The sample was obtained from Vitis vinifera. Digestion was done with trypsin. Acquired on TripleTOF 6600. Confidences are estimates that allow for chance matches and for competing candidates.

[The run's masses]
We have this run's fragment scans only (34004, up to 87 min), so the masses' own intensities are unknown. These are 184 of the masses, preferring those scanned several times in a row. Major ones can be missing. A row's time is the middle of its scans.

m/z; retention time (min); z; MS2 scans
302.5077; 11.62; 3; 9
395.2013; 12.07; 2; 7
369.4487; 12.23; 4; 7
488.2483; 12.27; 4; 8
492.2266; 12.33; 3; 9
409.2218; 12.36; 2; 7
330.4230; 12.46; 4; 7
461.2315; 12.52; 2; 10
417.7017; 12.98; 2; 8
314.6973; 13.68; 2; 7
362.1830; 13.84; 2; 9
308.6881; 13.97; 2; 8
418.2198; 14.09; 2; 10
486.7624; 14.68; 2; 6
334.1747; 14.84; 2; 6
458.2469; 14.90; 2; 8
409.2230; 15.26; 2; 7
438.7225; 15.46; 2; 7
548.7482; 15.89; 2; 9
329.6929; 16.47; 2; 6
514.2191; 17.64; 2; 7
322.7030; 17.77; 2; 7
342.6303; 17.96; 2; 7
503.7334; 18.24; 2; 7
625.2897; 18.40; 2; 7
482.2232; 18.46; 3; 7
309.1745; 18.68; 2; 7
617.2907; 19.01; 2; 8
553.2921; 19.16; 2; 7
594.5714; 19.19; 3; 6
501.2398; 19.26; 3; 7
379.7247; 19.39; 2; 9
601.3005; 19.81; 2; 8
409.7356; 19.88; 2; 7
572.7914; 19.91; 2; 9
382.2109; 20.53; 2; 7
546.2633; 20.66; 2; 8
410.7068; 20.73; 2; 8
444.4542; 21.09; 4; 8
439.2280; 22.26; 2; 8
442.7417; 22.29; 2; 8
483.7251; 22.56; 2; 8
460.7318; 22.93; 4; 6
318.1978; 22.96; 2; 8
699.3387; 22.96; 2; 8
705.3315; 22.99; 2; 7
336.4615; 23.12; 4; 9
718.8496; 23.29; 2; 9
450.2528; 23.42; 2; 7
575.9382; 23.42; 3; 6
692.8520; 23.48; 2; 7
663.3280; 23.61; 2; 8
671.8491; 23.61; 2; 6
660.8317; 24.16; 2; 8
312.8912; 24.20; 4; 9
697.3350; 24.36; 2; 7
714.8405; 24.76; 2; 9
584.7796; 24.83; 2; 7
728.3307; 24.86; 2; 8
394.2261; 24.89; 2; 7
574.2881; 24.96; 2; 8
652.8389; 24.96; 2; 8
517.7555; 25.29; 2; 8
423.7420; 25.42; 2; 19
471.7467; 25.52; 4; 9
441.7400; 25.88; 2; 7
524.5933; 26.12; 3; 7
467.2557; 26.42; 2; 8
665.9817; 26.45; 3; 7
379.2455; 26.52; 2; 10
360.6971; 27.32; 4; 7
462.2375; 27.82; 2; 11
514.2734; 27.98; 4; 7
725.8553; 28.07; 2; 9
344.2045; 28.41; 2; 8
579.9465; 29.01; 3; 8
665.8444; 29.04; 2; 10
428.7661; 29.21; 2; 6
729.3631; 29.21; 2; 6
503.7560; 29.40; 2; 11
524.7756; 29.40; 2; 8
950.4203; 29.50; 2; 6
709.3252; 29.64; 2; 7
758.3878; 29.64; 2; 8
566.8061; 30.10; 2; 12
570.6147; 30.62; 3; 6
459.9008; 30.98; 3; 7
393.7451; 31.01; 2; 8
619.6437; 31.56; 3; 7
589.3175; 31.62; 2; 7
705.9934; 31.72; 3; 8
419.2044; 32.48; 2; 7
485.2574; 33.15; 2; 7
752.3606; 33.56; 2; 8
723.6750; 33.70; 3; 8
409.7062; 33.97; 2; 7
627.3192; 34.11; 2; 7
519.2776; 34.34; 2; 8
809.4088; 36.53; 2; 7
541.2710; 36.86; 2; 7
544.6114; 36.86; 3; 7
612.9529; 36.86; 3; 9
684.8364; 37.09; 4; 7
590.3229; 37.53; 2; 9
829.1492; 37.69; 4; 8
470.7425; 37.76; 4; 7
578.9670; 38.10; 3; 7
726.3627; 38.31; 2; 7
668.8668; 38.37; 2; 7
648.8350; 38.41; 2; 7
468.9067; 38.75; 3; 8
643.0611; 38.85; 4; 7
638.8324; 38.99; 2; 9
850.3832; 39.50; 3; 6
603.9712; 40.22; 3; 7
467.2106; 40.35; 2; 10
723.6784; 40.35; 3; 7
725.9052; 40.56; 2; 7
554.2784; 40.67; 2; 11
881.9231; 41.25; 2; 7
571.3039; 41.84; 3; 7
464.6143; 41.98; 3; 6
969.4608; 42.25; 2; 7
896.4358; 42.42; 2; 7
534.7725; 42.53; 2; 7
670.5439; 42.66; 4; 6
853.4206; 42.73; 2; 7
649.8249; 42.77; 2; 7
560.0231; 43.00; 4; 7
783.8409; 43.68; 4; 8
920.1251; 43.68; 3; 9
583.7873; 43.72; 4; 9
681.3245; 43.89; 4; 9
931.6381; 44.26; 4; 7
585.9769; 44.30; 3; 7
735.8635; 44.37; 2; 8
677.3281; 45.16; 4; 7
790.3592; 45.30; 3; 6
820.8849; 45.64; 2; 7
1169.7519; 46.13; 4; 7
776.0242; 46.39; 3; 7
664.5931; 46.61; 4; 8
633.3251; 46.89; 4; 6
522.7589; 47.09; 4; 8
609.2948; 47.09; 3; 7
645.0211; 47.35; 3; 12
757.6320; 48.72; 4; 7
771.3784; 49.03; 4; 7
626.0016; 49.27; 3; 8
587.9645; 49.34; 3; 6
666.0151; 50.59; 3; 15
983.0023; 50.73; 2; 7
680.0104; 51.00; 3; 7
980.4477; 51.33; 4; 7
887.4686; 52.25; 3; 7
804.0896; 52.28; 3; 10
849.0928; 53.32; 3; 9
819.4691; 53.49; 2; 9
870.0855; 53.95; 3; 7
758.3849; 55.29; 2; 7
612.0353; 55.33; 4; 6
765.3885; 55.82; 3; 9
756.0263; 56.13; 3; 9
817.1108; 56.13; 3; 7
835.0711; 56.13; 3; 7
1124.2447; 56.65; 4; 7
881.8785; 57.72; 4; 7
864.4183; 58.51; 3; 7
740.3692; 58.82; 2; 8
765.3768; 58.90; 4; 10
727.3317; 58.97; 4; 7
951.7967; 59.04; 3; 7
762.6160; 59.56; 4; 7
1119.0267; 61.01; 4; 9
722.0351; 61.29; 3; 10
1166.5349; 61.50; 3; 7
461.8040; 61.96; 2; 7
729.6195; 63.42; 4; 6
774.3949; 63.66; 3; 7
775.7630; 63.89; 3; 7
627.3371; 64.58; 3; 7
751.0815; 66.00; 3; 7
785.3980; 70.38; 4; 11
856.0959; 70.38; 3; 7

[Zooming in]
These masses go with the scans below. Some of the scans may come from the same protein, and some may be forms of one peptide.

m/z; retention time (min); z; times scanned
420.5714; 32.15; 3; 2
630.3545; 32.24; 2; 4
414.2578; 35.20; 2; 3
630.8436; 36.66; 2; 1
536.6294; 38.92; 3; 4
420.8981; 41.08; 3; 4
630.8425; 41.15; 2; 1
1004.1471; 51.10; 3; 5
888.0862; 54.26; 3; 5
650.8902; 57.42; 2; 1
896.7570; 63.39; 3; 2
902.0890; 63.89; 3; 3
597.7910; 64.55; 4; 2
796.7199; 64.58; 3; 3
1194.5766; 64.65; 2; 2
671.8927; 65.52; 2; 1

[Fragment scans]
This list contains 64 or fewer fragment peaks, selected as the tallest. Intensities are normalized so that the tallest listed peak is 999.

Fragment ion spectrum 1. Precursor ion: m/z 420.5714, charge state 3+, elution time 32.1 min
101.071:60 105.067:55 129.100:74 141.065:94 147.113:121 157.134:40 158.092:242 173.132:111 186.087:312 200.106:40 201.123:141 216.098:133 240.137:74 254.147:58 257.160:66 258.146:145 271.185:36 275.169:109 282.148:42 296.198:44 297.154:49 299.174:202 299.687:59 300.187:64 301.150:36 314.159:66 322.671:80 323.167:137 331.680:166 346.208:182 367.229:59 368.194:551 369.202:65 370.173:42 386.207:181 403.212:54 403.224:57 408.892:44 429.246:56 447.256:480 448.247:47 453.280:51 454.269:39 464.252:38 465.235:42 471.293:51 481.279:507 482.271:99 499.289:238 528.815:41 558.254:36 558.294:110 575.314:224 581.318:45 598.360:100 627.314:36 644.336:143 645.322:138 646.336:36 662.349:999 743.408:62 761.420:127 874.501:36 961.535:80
Peak identities:
147.113 y1
275.169 y2
346.208 y3
447.256 y4
575.314 y5
662.349 y6
331.680 y6²⁺
761.420 y7
874.501 y8
961.535 y9
481.279 y9²⁺
186.087 b2
299.174 b3
386.207 b4
499.289 b5
598.360 b6
129.100 y1-H2O
257.160 y2-H2O
258.146 y2-NH3
429.246 y4-H2O
558.294 y5-NH3
644.336 y6-H2O
645.322 y6-NH3
322.671 y6-H2O²⁺
323.167 y6-NH3²⁺
743.408 y7-H2O
528.815 y10-H2O²⁺
282.148 b3-NH3
368.194 b4-H2O
482.271 b5-NH3
581.318 b6-NH3
158.092 a2
271.185 a3
471.293 a5
173.132 int LS-CO
200.106 int AQ
201.123 int LS
216.098 int SQ
300.187 int SLV
301.150 int QTA
101.071 imm. Q
369.202 b4-H2O+i
646.336 y6-NH3+i
Best match: NALSLVSQTAQK
Reliability: confident, 99%
Source protein: Aspartyl protease family protein (VvCHDp000181_0, A0A438KEB6)

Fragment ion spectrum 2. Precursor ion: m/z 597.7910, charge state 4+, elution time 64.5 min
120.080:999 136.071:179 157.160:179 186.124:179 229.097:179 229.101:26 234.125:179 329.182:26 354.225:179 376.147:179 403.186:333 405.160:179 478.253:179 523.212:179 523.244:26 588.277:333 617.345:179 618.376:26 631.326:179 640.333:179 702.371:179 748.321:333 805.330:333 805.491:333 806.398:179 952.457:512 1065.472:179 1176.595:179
Peak identities:
588.277 y5
748.321 y6
805.330 y7
403.186 y7²⁺
1065.472 y9
702.371 b7
1176.595 b11
229.097 int NN
405.160 int TSTD
120.080 imm. F
Best match: LALTSTDVFNNFLFGC[Carbamidomethyl]GQNNR
Reliability: fairly confident, 90%
Source protein: Aspartyl protease family protein (VvCHDp000181_0, A0A438KEB6)

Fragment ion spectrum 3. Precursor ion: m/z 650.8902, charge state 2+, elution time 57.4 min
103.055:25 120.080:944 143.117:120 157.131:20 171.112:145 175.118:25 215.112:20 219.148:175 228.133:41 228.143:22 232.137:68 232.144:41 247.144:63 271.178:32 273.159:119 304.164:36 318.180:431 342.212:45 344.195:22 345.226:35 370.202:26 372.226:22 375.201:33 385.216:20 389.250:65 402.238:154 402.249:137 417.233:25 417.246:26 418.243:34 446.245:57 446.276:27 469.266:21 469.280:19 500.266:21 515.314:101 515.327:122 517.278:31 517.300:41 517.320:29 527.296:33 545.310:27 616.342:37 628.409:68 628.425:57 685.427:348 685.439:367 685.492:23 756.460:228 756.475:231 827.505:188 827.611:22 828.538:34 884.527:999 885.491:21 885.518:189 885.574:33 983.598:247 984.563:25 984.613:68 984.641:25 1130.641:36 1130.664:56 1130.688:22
Peak identities:
175.118 y1
232.144 y2
345.226 y3
402.249 y4
515.327 y5
628.409 y6
685.439 y7
756.475 y8
827.505 y9
884.527 y10
983.598 y11
1130.664 y12
171.112 b2
318.180 b3
417.246 b4
545.310 b6
616.342 b7
215.112 y2-NH3
385.216 y4-NH3
527.296 b6-H2O
143.117 a2
389.250 a4
219.148 int FV-CO
228.133 int VGA
247.144 int FV
304.164 int FVG
375.201 int FVGA
120.080 imm. F
885.518 y10+i
984.613 y11+i
Best match: GLFVGAAGLIGLGR
Reliability: fairly confident, 95%
Could also be: GLFVGAAGLLGLGR, doubtful, 5%
These differ only by I and L, which have the same mass.
Source protein: Aspartyl protease family protein (VvCHDp000181_0, A0A438KEB6)

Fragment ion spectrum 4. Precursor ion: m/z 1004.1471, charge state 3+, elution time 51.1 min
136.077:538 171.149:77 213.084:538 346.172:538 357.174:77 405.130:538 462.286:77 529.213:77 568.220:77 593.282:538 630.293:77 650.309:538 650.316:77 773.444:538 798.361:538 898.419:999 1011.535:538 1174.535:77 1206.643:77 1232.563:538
Peak identities:
593.282 y7
650.309 y8
898.419 y10
1011.535 y11
1174.535 y12
462.286 b4
136.077 imm. Y
Best match: YGKLFSYC[Carbamidomethyl]LPSTSSSTGYLTFGSGGGTSK
Reliability: tentative, 60%
Could also be: anything else, tentative, 40%
Source protein: Aspartyl protease family protein (VvCHDp000181_0, A0A438KEB6), if the peptide is right

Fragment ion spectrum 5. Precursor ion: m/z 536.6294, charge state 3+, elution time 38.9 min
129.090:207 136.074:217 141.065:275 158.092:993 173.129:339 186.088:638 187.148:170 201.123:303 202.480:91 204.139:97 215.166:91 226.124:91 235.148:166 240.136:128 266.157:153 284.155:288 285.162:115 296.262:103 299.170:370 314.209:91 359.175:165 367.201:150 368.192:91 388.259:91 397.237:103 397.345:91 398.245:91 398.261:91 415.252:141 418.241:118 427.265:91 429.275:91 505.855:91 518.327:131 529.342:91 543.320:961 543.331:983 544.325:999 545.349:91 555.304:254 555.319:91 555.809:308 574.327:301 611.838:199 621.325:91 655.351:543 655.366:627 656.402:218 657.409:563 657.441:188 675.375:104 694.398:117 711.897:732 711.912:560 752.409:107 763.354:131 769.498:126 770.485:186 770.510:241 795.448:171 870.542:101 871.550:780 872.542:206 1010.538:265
Compared with scan 1, the neutral mass is about 348.17 Da heavier. Recurring here: scan 1's b2 and b3. Shifted by that mass, divided by the ion's charge: scan 1's y3 to 694.398 (y6 here), y4 to 795.448 (y7 here), y6 to 1010.538 (y9 here), y9²⁺ to 655.366 (y12²⁺ here).
Peak identities:
204.139 y2
367.201 y3
694.398 y6
795.448 y7
1010.538 y9
555.304 y10²⁺
611.838 y11²⁺
655.366 y12²⁺
711.897 y13²⁺
186.088 b2
299.170 b3
621.325 b12²⁺
368.192 b4-H2O
158.092 a2
314.209 int LSL
136.074 imm. Y
555.809 y10²⁺+i
Best match: NALSLVSQTAQKYGK
Reliability: confident, 99%
Source protein: Aspartyl protease family protein (VvCHDp000181_0, A0A438KEB6)
Probably co-isolated: VTTILPLTGR [z=2] - b2 201.123, b4 415.252, y5 543.331, y7 769.498, y8 870.542

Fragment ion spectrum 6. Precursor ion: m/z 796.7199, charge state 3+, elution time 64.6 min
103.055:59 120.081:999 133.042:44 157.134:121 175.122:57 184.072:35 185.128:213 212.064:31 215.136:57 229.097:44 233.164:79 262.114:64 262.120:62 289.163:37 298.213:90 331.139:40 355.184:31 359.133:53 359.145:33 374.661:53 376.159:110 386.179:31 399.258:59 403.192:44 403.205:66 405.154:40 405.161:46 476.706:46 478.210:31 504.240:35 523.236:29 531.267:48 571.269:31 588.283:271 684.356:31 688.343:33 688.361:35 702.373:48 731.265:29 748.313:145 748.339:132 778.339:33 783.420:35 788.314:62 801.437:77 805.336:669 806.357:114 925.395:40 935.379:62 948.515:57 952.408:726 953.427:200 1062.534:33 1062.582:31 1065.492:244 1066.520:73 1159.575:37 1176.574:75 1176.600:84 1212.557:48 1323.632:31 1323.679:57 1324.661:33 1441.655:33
Same neutral mass as scan 2, at another charge and at about the same time. The peaks in common include that scan's b7, b11, y5, y6, y7 and y9.
Peak identities:
175.122 y1
289.163 y2
403.205 y3
531.267 y4
588.283 y5
748.313 y6
374.661 y6²⁺
805.336 y7
952.408 y8
476.706 y8²⁺
1065.492 y9
1212.557 y10
185.128 b2
298.213 b3
399.258 b4
702.373 b7
801.437 b8
948.515 b9
1062.534 b10
1176.600 b11
1323.679 b12
386.179 y3-NH3
571.269 y5-NH3
788.314 y7-NH3
935.379 y8-NH3
684.356 b7-H2O
783.420 b8-H2O
1159.575 b11-NH3
157.134 a2
215.136 int LT
229.097 int NN
262.120 int FN
376.159 int FNN
405.161 int TSTD
478.210 int LFGC[Carbamidomethyl]
523.236 int FNNF
120.081 imm. F
133.042 imm. C(cam)
953.427 y8+i
1324.661 b12+i
Best match: LALTSTDVFNNFLFGC[Carbamidomethyl]GQNNR
Reliability: confident, 99%
Source protein: Aspartyl protease family protein (VvCHDp000181_0, A0A438KEB6)

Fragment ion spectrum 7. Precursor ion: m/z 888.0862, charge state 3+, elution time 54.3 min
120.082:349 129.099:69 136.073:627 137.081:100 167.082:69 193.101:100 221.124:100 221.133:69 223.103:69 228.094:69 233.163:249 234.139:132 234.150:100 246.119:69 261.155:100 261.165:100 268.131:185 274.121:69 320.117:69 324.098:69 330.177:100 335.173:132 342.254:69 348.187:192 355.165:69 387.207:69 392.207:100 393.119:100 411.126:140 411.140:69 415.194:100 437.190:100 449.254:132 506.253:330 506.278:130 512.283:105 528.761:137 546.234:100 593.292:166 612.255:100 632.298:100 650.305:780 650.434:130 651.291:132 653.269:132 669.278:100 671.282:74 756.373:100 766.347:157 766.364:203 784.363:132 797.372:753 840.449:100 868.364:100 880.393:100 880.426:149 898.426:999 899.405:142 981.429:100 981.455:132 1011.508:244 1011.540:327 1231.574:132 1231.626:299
Peak identities:
234.150 y2
392.207 y4
506.253 y6
593.292 y7
650.305 y8
797.372 y9
898.426 y10
1011.508 y11
1231.574 y13
261.155 b2
348.187 b3
671.282 b5
784.363 b6
129.099 y1-H2O
632.298 y8-H2O
880.426 y10-H2O
330.177 b3-H2O
653.269 b5-H2O
766.364 b6-H2O
233.163 a2
756.373 a6
274.121 int C[Carbamidomethyl]L
324.098 int YC[Carbamidomethyl]
393.119 int SYC[Carbamidomethyl]-H2O
411.126 int SYC[Carbamidomethyl]
120.082 imm. F
136.073 imm. Y
Best match: LFSYC[Carbamidomethyl]LPSTSSSTGYLTFGSGGGTSK
Reliability: confident, 99%
Source protein: Aspartyl protease family protein (VvCHDp000181_0, A0A438KEB6)

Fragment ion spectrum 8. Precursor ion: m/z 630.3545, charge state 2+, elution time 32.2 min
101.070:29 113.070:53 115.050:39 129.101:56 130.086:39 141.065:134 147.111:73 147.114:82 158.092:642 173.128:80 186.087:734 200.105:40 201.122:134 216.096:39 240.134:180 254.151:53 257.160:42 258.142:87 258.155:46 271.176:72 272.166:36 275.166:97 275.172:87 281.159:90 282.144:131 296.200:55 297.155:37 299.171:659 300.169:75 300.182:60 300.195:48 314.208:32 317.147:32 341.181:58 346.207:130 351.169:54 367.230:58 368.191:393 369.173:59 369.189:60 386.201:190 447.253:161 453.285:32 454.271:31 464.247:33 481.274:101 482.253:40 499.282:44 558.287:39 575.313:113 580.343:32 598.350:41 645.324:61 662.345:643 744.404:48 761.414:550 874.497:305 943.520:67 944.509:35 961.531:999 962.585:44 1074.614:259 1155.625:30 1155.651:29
Same neutral mass as scan 1, in a different charge state and at about the same time. Recurring here: that scan's y3, y4, y5, y6, y7, y8, y9 and y9²⁺.
Peak identities:
147.114 y1
275.172 y2
346.207 y3
447.253 y4
575.313 y5
662.345 y6
761.414 y7
874.497 y8
961.531 y9
481.274 y9²⁺
1074.614 y10
186.087 b2
299.171 b3
386.201 b4
499.282 b5
598.350 b6
129.101 y1-H2O
130.086 y1-NH3
257.160 y2-H2O
258.142 y2-NH3
558.287 y5-NH3
645.324 y6-NH3
943.520 y9-H2O
944.509 y9-NH3
281.159 b3-H2O
282.144 b3-NH3
368.191 b4-H2O
369.173 b4-NH3
482.253 b5-NH3
580.343 b6-H2O
158.092 a2
271.176 a3
173.128 int LS-CO
200.105 int AQ
201.122 int LS
216.096 int SQ
296.200 int LSL-H2O
300.195 int SLV
314.208 int LSL
317.147 int SQT
101.070 imm. Q
300.169 b3+i
369.189 b4-H2O+i
Best match: NALSLVSQTAQK
Reliability: confident, 99%
Source protein: Aspartyl protease family protein (VvCHDp000181_0, A0A438KEB6)

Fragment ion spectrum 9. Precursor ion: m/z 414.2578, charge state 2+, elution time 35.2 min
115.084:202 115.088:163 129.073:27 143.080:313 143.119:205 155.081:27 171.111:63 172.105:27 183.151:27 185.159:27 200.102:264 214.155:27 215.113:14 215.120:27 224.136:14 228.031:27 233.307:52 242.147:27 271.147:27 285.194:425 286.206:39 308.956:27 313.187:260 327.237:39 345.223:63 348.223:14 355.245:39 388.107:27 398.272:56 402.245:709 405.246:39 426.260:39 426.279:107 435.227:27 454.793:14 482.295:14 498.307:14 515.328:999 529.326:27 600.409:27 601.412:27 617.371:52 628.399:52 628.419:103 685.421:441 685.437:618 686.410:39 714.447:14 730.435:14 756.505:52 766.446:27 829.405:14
Relative to scan 3, this peptide measures about 473.26 Da lighter. Recurring here: that scan's y3, y4, y5, y6 and y7. Moved by the same mass: scan 3's b7 to 143.080 (b2 here).
Peak identities:
345.223 y3
402.245 y4
515.328 y5
628.419 y6
685.437 y7
143.080 b2
200.102 b3
313.187 b4
426.279 b5
215.113 y2-NH3
498.307 y5-NH3
115.088 a2
172.105 a3
285.194 a4
398.272 a5
405.246 p-H2O²⁺
143.119 int GL-CO
171.111 int GL
242.147 int AGL
Best match: AAGLIGLGR
Reliability: leaning, 65%
Could also be: AAGILGLGR, doubtful, 30%
These differ only by I and L, which have the same mass.
Source protein: Aspartyl protease family protein (VvCHDp000181_0, A0A438KEB6)

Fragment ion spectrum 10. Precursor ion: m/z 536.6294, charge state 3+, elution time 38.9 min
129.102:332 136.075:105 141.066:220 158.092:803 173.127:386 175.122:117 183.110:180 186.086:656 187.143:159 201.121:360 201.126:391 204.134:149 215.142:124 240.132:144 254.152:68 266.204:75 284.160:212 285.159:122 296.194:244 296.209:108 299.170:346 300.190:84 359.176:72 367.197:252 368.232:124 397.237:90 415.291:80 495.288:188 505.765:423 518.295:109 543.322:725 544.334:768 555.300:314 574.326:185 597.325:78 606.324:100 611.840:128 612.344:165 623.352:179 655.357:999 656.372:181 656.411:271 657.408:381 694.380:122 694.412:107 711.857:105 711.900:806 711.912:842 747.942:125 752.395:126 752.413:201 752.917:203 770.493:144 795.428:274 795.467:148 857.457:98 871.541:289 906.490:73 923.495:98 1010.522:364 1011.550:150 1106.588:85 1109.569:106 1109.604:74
Same precursor as scan 5 and at about the same time. The peaks in common include that scan's b3, y2, y3, y9, y10²⁺, y11²⁺, y12²⁺ and y13²⁺.
Peak identities:
204.134 y2
367.197 y3
495.288 y4
623.352 y5
694.380 y6
795.428 y7
923.495 y8
1010.522 y9
505.765 y9²⁺
1109.604 y10
555.300 y10²⁺
611.840 y11²⁺
655.357 y12²⁺
711.900 y13²⁺
186.086 b2
299.170 b3
129.102 y1-H2O
606.324 y5-NH3
612.344 b12-H2O²⁺
158.092 a2
173.127 int LS-CO
183.110 int LS-H2O
201.121 int LS
300.190 int SLV
136.075 imm. Y
Best match: NALSLVSQTAQKYGK
Reliability: confident, 99%
Source protein: Aspartyl protease family protein (VvCHDp000181_0, A0A438KEB6)

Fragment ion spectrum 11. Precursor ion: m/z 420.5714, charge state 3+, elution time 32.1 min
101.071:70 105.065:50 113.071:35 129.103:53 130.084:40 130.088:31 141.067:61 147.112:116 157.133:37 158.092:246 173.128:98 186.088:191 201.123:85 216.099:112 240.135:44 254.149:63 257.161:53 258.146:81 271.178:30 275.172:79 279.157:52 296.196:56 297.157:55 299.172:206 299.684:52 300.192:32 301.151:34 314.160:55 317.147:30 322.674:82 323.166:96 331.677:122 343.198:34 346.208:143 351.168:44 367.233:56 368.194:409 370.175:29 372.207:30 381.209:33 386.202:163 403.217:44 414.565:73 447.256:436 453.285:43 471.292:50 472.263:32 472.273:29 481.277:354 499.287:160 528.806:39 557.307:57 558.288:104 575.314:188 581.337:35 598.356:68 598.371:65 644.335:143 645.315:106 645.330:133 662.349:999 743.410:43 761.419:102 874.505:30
Same precursor as scan 1 and at about the same time. Shared peaks include scan 1's y3, y4, y5, y6, y6²⁺, y7, y8 and y9²⁺.
Peak identities:
147.112 y1
275.172 y2
346.208 y3
447.256 y4
575.314 y5
662.349 y6
331.677 y6²⁺
761.419 y7
381.209 y7²⁺
874.505 y8
481.277 y9²⁺
186.088 b2
299.172 b3
386.202 b4
499.287 b5
598.356 b6
129.103 y1-H2O
130.088 y1-NH3
257.161 y2-H2O
258.146 y2-NH3
557.307 y5-H2O
558.288 y5-NH3
279.157 y5-H2O²⁺
644.335 y6-H2O
645.315 y6-NH3
322.674 y6-H2O²⁺
323.166 y6-NH3²⁺
743.410 y7-H2O
372.207 y7-H2O²⁺
472.263 y9-H2O²⁺
528.806 y10-H2O²⁺
368.194 b4-H2O
581.337 b6-NH3
158.092 a2
271.178 a3
471.292 a5
414.565 p-H2O³⁺
173.128 int LS-CO
201.123 int LS
216.099 int SQ
300.192 int SLV
301.151 int QTA
317.147 int SQT
101.071 imm. Q
Best match: NALSLVSQTAQK
Reliability: confident, 99%
Source protein: Aspartyl protease family protein (VvCHDp000181_0, A0A438KEB6)

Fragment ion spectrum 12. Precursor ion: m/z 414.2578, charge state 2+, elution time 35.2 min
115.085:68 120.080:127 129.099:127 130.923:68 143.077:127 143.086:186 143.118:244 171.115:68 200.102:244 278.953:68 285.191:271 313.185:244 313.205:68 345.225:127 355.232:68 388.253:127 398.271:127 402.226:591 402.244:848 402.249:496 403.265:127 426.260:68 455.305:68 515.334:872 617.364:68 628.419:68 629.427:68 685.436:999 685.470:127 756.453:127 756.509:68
Relative to scan 3, the neutral mass is about 473.26 Da lighter. Recurring here: scan 3's y3, y4, y5, y6 and y7.
Peak identities:
345.225 y3
402.244 y4
515.334 y5
628.419 y6
685.436 y7
756.453 y8
143.086 b2
200.102 b3
313.185 b4
426.260 b5
115.085 a2
285.191 a4
398.271 a5
143.118 int GL-CO
171.115 int GL
355.232 int AGLI
Best match: AAGLIGLGR
Reliability: leaning, 65%
Could also be: AAGILGLGR, doubtful, 30%
These differ only by I and L, which have the same mass.
Source protein: Aspartyl protease family protein (VvCHDp000181_0, A0A438KEB6)

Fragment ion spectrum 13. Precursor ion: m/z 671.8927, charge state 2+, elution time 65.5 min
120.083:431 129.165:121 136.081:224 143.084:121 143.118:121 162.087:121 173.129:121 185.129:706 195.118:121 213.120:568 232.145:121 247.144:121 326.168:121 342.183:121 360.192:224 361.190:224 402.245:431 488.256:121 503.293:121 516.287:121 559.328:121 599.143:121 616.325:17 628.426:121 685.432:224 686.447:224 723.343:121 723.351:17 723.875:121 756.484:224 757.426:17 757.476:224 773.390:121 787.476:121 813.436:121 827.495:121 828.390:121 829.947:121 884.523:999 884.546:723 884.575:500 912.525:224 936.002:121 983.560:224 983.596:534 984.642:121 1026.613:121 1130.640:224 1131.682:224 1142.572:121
Against scan 3, the neutral mass is about 42.00 Da heavier. Recurring here: scan 3's y2, y4, y7, y8, y9, y10, y11 and y12. Moved by the same mass: scan 3's b2 to 213.120, b3 to 360.192.
Peak identities:
232.145 y2
402.245 y4
628.426 y6
685.432 y7
756.484 y8
827.495 y9
884.523 y10
983.596 y11
1130.640 y12
213.120 b2
360.192 b3
516.287 b5
195.118 b2-H2O
342.183 b3-H2O
185.129 a2
143.084 int AA
247.144 int FV
120.083 imm. F
Best match: [Acetyl]-GLFVGAAGLIGLGR
Reliability: leaning, 80%
Could also be: anything else, doubtful, 20%
Source protein: Aspartyl protease family protein (VvCHDp000181_0, A0A438KEB6), if the peptide is right

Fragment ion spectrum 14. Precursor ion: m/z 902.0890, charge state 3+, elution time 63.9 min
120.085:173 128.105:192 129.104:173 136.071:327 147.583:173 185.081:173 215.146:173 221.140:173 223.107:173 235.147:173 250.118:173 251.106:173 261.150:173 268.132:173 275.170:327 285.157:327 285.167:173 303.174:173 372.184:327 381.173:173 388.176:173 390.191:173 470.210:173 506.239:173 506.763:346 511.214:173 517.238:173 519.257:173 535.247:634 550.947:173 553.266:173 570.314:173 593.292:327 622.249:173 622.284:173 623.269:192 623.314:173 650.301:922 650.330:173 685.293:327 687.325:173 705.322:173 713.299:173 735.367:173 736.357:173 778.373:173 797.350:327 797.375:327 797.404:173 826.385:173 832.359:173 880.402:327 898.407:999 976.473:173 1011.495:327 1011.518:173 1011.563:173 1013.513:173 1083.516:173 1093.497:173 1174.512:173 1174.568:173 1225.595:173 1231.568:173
Against scan 7, the neutral mass is about 42.01 Da heavier. The peaks in common include scan 7's y7, y8, y9, y10, y11 and y13. Shifted by that mass: that scan's b3 to 390.191, b5 to 713.299, b6 to 826.385.
Peak identities:
506.239 y6
593.292 y7
650.301 y8
797.375 y9
898.407 y10
1011.518 y11
1174.568 y12
1231.568 y13
303.174 b2
390.191 b3
553.266 b4
713.299 b5
826.385 b6
129.104 y1-H2O
880.402 y10-H2O
285.157 b2-H2O
372.184 b3-H2O
535.247 b4-H2O
1093.497 b9-H2O
128.105 a1
275.170 a2
685.293 a5
223.107 int SY-CO
251.106 int SY
Best match: [Acetyl]-LFSYC[Carbamidomethyl]LPSTSSSTGYLTFGSGGGTSK
Reliability: fairly confident, 90%
Source protein: Aspartyl protease family protein (VvCHDp000181_0, A0A438KEB6)

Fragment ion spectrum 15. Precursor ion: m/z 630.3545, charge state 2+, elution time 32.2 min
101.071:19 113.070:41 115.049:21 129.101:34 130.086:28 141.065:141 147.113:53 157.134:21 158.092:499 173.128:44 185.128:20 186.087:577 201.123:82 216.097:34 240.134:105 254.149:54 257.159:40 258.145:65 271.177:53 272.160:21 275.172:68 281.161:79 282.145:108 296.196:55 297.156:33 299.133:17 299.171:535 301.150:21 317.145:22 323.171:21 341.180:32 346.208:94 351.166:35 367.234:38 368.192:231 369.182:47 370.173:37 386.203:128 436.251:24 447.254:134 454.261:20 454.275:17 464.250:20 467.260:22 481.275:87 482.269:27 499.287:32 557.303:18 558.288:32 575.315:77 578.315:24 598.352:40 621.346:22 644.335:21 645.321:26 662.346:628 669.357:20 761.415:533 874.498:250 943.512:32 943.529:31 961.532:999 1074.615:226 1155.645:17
Same precursor as scan 8 and at about the same time. The peaks in common include scan 8's y3, y4, y5, y6, y7, y8, y9 and y10.
Peak identities:
147.113 y1
275.172 y2
346.208 y3
447.254 y4
575.315 y5
662.346 y6
761.415 y7
874.498 y8
961.532 y9
1074.615 y10
186.087 b2
299.171 b3
386.203 b4
499.287 b5
598.352 b6
129.101 y1-H2O
130.086 y1-NH3
257.159 y2-H2O
258.145 y2-NH3
557.303 y5-H2O
558.288 y5-NH3
644.335 y6-H2O
645.321 y6-NH3
943.529 y9-H2O
281.161 b3-H2O
282.145 b3-NH3
368.192 b4-H2O
158.092 a2
271.177 a3
621.346 p-H2O²⁺
157.134 int AL-CO
173.128 int LS-CO
185.128 int AL
201.123 int LS
216.097 int SQ
254.149 int ALS-H2O
272.160 int ALS
299.133 int SQT-H2O
301.150 int QTA
317.145 int SQT
101.071 imm. Q
Best match: NALSLVSQTAQK
Reliability: confident, 99%
Source protein: Aspartyl protease family protein (VvCHDp000181_0, A0A438KEB6)

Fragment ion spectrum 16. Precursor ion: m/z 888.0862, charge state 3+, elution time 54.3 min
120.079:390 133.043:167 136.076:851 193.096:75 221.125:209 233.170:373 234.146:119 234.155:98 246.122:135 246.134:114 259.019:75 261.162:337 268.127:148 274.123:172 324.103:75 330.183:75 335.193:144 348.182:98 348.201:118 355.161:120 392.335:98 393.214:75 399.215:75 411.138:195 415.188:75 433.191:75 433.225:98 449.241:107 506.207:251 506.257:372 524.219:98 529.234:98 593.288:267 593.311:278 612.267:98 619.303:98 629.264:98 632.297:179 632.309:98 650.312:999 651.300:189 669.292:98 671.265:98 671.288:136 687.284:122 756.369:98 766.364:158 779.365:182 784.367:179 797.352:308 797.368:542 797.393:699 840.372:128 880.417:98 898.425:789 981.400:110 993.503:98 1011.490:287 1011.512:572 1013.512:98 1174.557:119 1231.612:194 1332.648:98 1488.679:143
The same precursor as scan 7 and at about the same time. Shared peaks include that scan's b6, y2, y6, y7, y8, y9, y10 and y11.
Peak identities:
234.146 y2
335.193 y3
449.241 y5
506.257 y6
593.288 y7
650.312 y8
797.368 y9
898.425 y10
1011.512 y11
1174.557 y12
1231.612 y13
1332.648 y14
261.162 b2
348.201 b3
671.288 b5
784.367 b6
1488.679 b14
632.297 y8-H2O
779.365 y9-H2O
880.417 y10-H2O
993.503 y11-H2O
330.183 b3-H2O
766.364 b6-H2O
233.170 a2
756.369 a6
274.123 int C[Carbamidomethyl]L
324.103 int YC[Carbamidomethyl]
411.138 int SYC[Carbamidomethyl]
524.219 int SYC[Carbamidomethyl]L
120.079 imm. F
133.043 imm. C(cam)
136.076 imm. Y
Best match: LFSYC[Carbamidomethyl]LPSTSSSTGYLTFGSGGGTSK
Reliability: confident, 99%
Source protein: Aspartyl protease family protein (VvCHDp000181_0, A0A438KEB6)

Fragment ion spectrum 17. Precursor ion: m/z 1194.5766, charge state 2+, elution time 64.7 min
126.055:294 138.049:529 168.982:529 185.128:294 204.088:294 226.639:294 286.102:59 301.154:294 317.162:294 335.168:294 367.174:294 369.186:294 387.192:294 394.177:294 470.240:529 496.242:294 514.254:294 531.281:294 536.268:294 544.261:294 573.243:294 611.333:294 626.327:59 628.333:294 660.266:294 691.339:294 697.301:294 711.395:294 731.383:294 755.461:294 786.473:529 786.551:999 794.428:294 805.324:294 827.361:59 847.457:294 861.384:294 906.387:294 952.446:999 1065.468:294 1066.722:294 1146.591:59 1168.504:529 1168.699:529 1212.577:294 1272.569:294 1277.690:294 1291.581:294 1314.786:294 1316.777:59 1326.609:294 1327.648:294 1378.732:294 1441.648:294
The same neutral mass as scan 6, at another charge and at about the same time. The peaks in common include scan 6's b2, y7, y9 and y10.
Peak identities:
531.281 y4
805.324 y7
1065.468 y9
1212.577 y10
1326.609 y11
185.128 b2
514.254 y4-NH3
Best match: LALTSTDVFNNFLFGC[Carbamidomethyl]GQNNR
Reliability: fairly confident, 90%
Source protein: Aspartyl protease family protein (VvCHDp000181_0, A0A438KEB6)

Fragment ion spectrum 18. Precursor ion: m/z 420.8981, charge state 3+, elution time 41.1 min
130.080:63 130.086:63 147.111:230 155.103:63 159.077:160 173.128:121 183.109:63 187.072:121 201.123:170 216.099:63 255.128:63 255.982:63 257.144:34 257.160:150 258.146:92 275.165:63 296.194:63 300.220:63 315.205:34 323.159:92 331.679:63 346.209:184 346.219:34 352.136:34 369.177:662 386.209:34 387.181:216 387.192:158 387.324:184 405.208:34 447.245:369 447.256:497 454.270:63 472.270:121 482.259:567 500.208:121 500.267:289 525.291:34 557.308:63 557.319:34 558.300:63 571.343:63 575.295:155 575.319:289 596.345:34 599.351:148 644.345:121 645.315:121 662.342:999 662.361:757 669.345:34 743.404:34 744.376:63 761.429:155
Compared with scan 8, the neutral mass is about 0.98 Da heavier. Recurring here: scan 8's y1, y2, y3, y4, y5, y6 and y7. Shifted by that mass: that scan's b5 to 500.267.
Peak identities:
147.111 y1
275.165 y2
346.209 y3
447.256 y4
575.319 y5
662.342 y6
331.679 y6²⁺
761.429 y7
187.072 b2
387.192 b4
500.267 b5
599.351 b6
130.086 y1-NH3
257.160 y2-H2O
258.146 y2-NH3
557.308 y5-H2O
558.300 y5-NH3
644.345 y6-H2O
645.315 y6-NH3
323.159 y6-NH3²⁺
743.404 y7-H2O
744.376 y7-NH3
472.270 y9-H2O²⁺
369.177 b4-H2O
482.259 b5-H2O
669.345 b7-NH3
159.077 a2
571.343 a6
173.128 int LS-CO
183.109 int LS-H2O
201.123 int LS
216.099 int SQ
Best match: N[Deamidated]ALSLVSQTAQK
Reliability: confident, 99%
Source protein: Aspartyl protease family protein (VvCHDp000181_0, A0A438KEB6)

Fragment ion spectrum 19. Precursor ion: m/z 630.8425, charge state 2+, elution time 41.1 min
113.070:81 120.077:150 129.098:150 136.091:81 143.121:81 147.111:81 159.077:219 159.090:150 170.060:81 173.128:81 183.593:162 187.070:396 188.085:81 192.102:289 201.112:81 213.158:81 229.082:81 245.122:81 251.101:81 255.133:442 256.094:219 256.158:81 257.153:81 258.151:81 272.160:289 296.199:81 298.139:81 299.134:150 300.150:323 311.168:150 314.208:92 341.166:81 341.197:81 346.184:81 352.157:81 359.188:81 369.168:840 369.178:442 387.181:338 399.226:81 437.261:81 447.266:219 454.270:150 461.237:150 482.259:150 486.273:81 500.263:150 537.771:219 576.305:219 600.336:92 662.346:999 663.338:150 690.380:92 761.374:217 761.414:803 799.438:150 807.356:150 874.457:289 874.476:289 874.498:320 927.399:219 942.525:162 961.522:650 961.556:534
The same neutral mass as scan 18, at another charge and at about the same time. Recurring here: that scan's b2, b5, y1, y4, y6 and y7.
Peak identities:
147.111 y1
447.266 y4
662.346 y6
761.414 y7
874.498 y8
961.522 y9
187.070 b2
300.150 b3
387.181 b4
500.263 b5
129.098 y1-H2O
258.151 y2-NH3
369.178 b4-H2O
482.259 b5-H2O
159.077 a2
272.160 a3
359.188 a4
213.158 int LV
296.199 int LSL-H2O
314.208 int LSL
663.338 y6+i
Best match: N[Deamidated]ALSLVSQTAQK
Reliability: confident, 99%
Source protein: Aspartyl protease family protein (VvCHDp000181_0, A0A438KEB6)

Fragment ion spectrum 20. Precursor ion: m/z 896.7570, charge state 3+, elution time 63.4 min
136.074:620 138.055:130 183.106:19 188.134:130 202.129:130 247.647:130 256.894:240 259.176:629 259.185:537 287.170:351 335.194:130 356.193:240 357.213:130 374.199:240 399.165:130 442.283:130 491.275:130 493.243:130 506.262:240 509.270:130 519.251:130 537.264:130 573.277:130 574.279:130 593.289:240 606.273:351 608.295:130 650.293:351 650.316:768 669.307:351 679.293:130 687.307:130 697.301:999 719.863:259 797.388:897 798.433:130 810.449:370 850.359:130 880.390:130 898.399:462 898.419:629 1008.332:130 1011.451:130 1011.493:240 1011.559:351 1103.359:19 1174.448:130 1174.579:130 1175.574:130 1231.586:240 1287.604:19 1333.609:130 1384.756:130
Relative to scan 7, this peptide measures about 26.01 Da heavier. Recurring here: that scan's y6, y7, y8, y9, y10, y11 and y13. Moved by the same mass: scan 7's b2 to 287.170, b3 to 374.199, b5 to 697.301.
Peak identities:
335.194 y3
506.262 y6
593.289 y7
650.316 y8
797.388 y9
898.419 y10
1011.493 y11
1174.579 y12
1231.586 y13
287.170 b2
374.199 b3
537.264 b4
697.301 b5
880.390 y10-H2O
356.193 b3-H2O
519.251 b4-H2O
679.293 b5-H2O
259.185 a2
509.270 a4
669.307 a5
136.074 imm. Y
1175.574 y12+i
Best match: [Delta:H(2)C(2)]-LFSYC[Carbamidomethyl]LPSTSSSTGYLTFGSGGGTSK
Reliability: fairly confident, 90%
Source protein: Aspartyl protease family protein (VvCHDp000181_0, A0A438KEB6)

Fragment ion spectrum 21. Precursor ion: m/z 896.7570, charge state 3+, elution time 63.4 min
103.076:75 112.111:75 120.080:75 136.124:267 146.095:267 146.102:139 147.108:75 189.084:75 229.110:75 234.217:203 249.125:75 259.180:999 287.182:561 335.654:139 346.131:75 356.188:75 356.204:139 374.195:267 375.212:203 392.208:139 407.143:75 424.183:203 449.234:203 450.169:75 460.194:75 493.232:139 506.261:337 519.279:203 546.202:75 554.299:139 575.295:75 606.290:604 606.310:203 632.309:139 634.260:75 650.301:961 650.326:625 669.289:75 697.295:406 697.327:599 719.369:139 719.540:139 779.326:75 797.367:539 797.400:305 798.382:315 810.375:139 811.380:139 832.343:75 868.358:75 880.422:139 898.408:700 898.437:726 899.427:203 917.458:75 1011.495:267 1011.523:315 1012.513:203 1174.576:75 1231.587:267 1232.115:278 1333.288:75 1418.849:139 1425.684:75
The same precursor as scan 20 and at about the same time. Recurring here: that scan's b3, b5, y6, y8, y10, y12 and y13.
Peak identities:
147.108 y1
392.208 y4
449.234 y5
506.261 y6
650.301 y8
797.367 y9
898.437 y10
1011.523 y11
1174.576 y12
1231.587 y13
287.182 b2
374.195 b3
697.295 b5
810.375 b6
575.295 y7-H2O
632.309 y8-H2O
880.422 y10-H2O
356.204 b3-H2O
519.279 b4-H2O
112.111 a1
259.180 a2
189.084 int ST
249.125 int TF
460.194 int PSTSS
120.080 imm. F
798.382 y9+i
811.380 b6+i
899.427 y10+i
1012.513 y11+i
Best match: [Delta:H(2)C(2)]-LFSYC[Carbamidomethyl]LPSTSSSTGYLTFGSGGGTSK
Reliability: fairly confident, 85%
Could also be: anything else, doubtful, 15%
Source protein: Aspartyl protease family protein (VvCHDp000181_0, A0A438KEB6)

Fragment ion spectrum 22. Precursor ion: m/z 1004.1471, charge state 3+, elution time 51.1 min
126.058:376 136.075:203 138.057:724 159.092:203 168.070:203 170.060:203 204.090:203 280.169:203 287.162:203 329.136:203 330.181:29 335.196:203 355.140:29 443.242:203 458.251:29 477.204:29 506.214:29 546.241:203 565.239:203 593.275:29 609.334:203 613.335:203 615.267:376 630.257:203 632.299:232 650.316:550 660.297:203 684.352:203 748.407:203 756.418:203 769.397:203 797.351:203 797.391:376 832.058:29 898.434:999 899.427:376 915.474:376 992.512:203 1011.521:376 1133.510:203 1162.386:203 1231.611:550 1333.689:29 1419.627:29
Against scan 7, the neutral mass is about 348.18 Da heavier. Shared peaks include that scan's y8, y9, y10 and y11. Shifted by that mass: scan 7's b2 to 609.334 (b5 here).
Peak identities:
335.196 y3
650.316 y8
797.391 y9
898.434 y10
1011.521 y11
1231.611 y13
609.334 b5
159.092 y3-H2O²⁺
632.299 y8-H2O
136.075 imm. Y
899.427 y10+i
Best match: YGKLFSYC[Carbamidomethyl]LPSTSSSTGYLTFGSGGGTSK
Reliability: fairly confident, 90%
Source protein: Aspartyl protease family protein (VvCHDp000181_0, A0A438KEB6)

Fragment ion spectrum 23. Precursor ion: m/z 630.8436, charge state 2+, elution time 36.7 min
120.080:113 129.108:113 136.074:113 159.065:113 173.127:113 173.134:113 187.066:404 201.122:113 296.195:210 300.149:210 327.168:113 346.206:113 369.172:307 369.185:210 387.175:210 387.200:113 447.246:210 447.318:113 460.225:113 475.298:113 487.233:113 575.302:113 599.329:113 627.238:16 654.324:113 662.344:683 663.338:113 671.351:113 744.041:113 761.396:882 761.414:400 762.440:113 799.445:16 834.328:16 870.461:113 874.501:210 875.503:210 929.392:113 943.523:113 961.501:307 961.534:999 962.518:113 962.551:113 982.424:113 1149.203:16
Same neutral mass as scan 18, in a different charge state, but 4 min earlier. The peaks in common include that scan's b2, y3, y4, y6 and y7.
Peak identities:
346.206 y3
447.246 y4
575.302 y5
662.344 y6
761.414 y7
874.501 y8
961.534 y9
187.066 b2
300.149 b3
387.175 b4
599.329 b6
943.523 y9-H2O
369.172 b4-H2O
173.127 int LS-CO
201.122 int LS
663.338 y6+i
875.503 y8+i
962.551 y9+i
Best match: N[Deamidated]ALSLVSQTAQK
Reliability: confident, 98%
Source protein: Aspartyl protease family protein (VvCHDp000181_0, A0A438KEB6)

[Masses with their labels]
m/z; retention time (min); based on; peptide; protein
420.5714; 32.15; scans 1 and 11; NALSLVSQTAQK; Aspartyl protease family protein (A0A438KEB6)
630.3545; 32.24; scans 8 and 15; NALSLVSQTAQK; Aspartyl protease family protein (A0A438KEB6)
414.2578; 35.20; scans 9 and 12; AAGLIGLGR (I or L uncertain); Aspartyl protease family protein (A0A438KEB6)
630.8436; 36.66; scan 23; N[Deamidated]ALSLVSQTAQK; Aspartyl protease family protein (A0A438KEB6)
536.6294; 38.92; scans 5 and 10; NALSLVSQTAQKYGK; Aspartyl protease family protein (A0A438KEB6)
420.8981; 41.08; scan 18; N[Deamidated]ALSLVSQTAQK; Aspartyl protease family protein (A0A438KEB6)
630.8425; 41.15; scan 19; N[Deamidated]ALSLVSQTAQK; Aspartyl protease family protein (A0A438KEB6)
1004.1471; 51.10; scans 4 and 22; YGKLFSYC[Carbamidomethyl]LPSTSSSTGYLTFGSGGGTSK; Aspartyl protease family protein (A0A438KEB6)
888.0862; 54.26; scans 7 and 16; LFSYC[Carbamidomethyl]LPSTSSSTGYLTFGSGGGTSK; Aspartyl protease family protein (A0A438KEB6)
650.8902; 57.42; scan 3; GLFVGAAGLIGLGR; Aspartyl protease family protein (A0A438KEB6)
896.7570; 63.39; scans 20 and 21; [Delta:H(2)C(2)]-LFSYC[Carbamidomethyl]LPSTSSSTGYLTFGSGGGTSK; Aspartyl protease family protein (A0A438KEB6)
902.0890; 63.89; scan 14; [Acetyl]-LFSYC[Carbamidomethyl]LPSTSSSTGYLTFGSGGGTSK; Aspartyl protease family protein (A0A438KEB6)
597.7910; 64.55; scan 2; LALTSTDVFNNFLFGC[Carbamidomethyl]GQNNR; Aspartyl protease family protein (A0A438KEB6)
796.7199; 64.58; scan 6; LALTSTDVFNNFLFGC[Carbamidomethyl]GQNNR; Aspartyl protease family protein (A0A438KEB6)
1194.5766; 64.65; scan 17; LALTSTDVFNNFLFGC[Carbamidomethyl]GQNNR; Aspartyl protease family protein (A0A438KEB6)
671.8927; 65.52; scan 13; [Acetyl]-GLFVGAAGLIGLGR (uncertain); Aspartyl protease family protein (A0A438KEB6), if the peptide is right

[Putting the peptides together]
- Scans 1, 2, 3, 5, 6, 7, 8, 9, 10, 11, 12, 14, 15, 16, 17, 18, 19, 20, 21, 22 and 23: 7 peptides of Aspartyl protease family protein (VvCHDp000181_0, A0A438KEB6). These scans cover residues 146-221 of its 389 residues. Scans 4 and 13 may belong here too.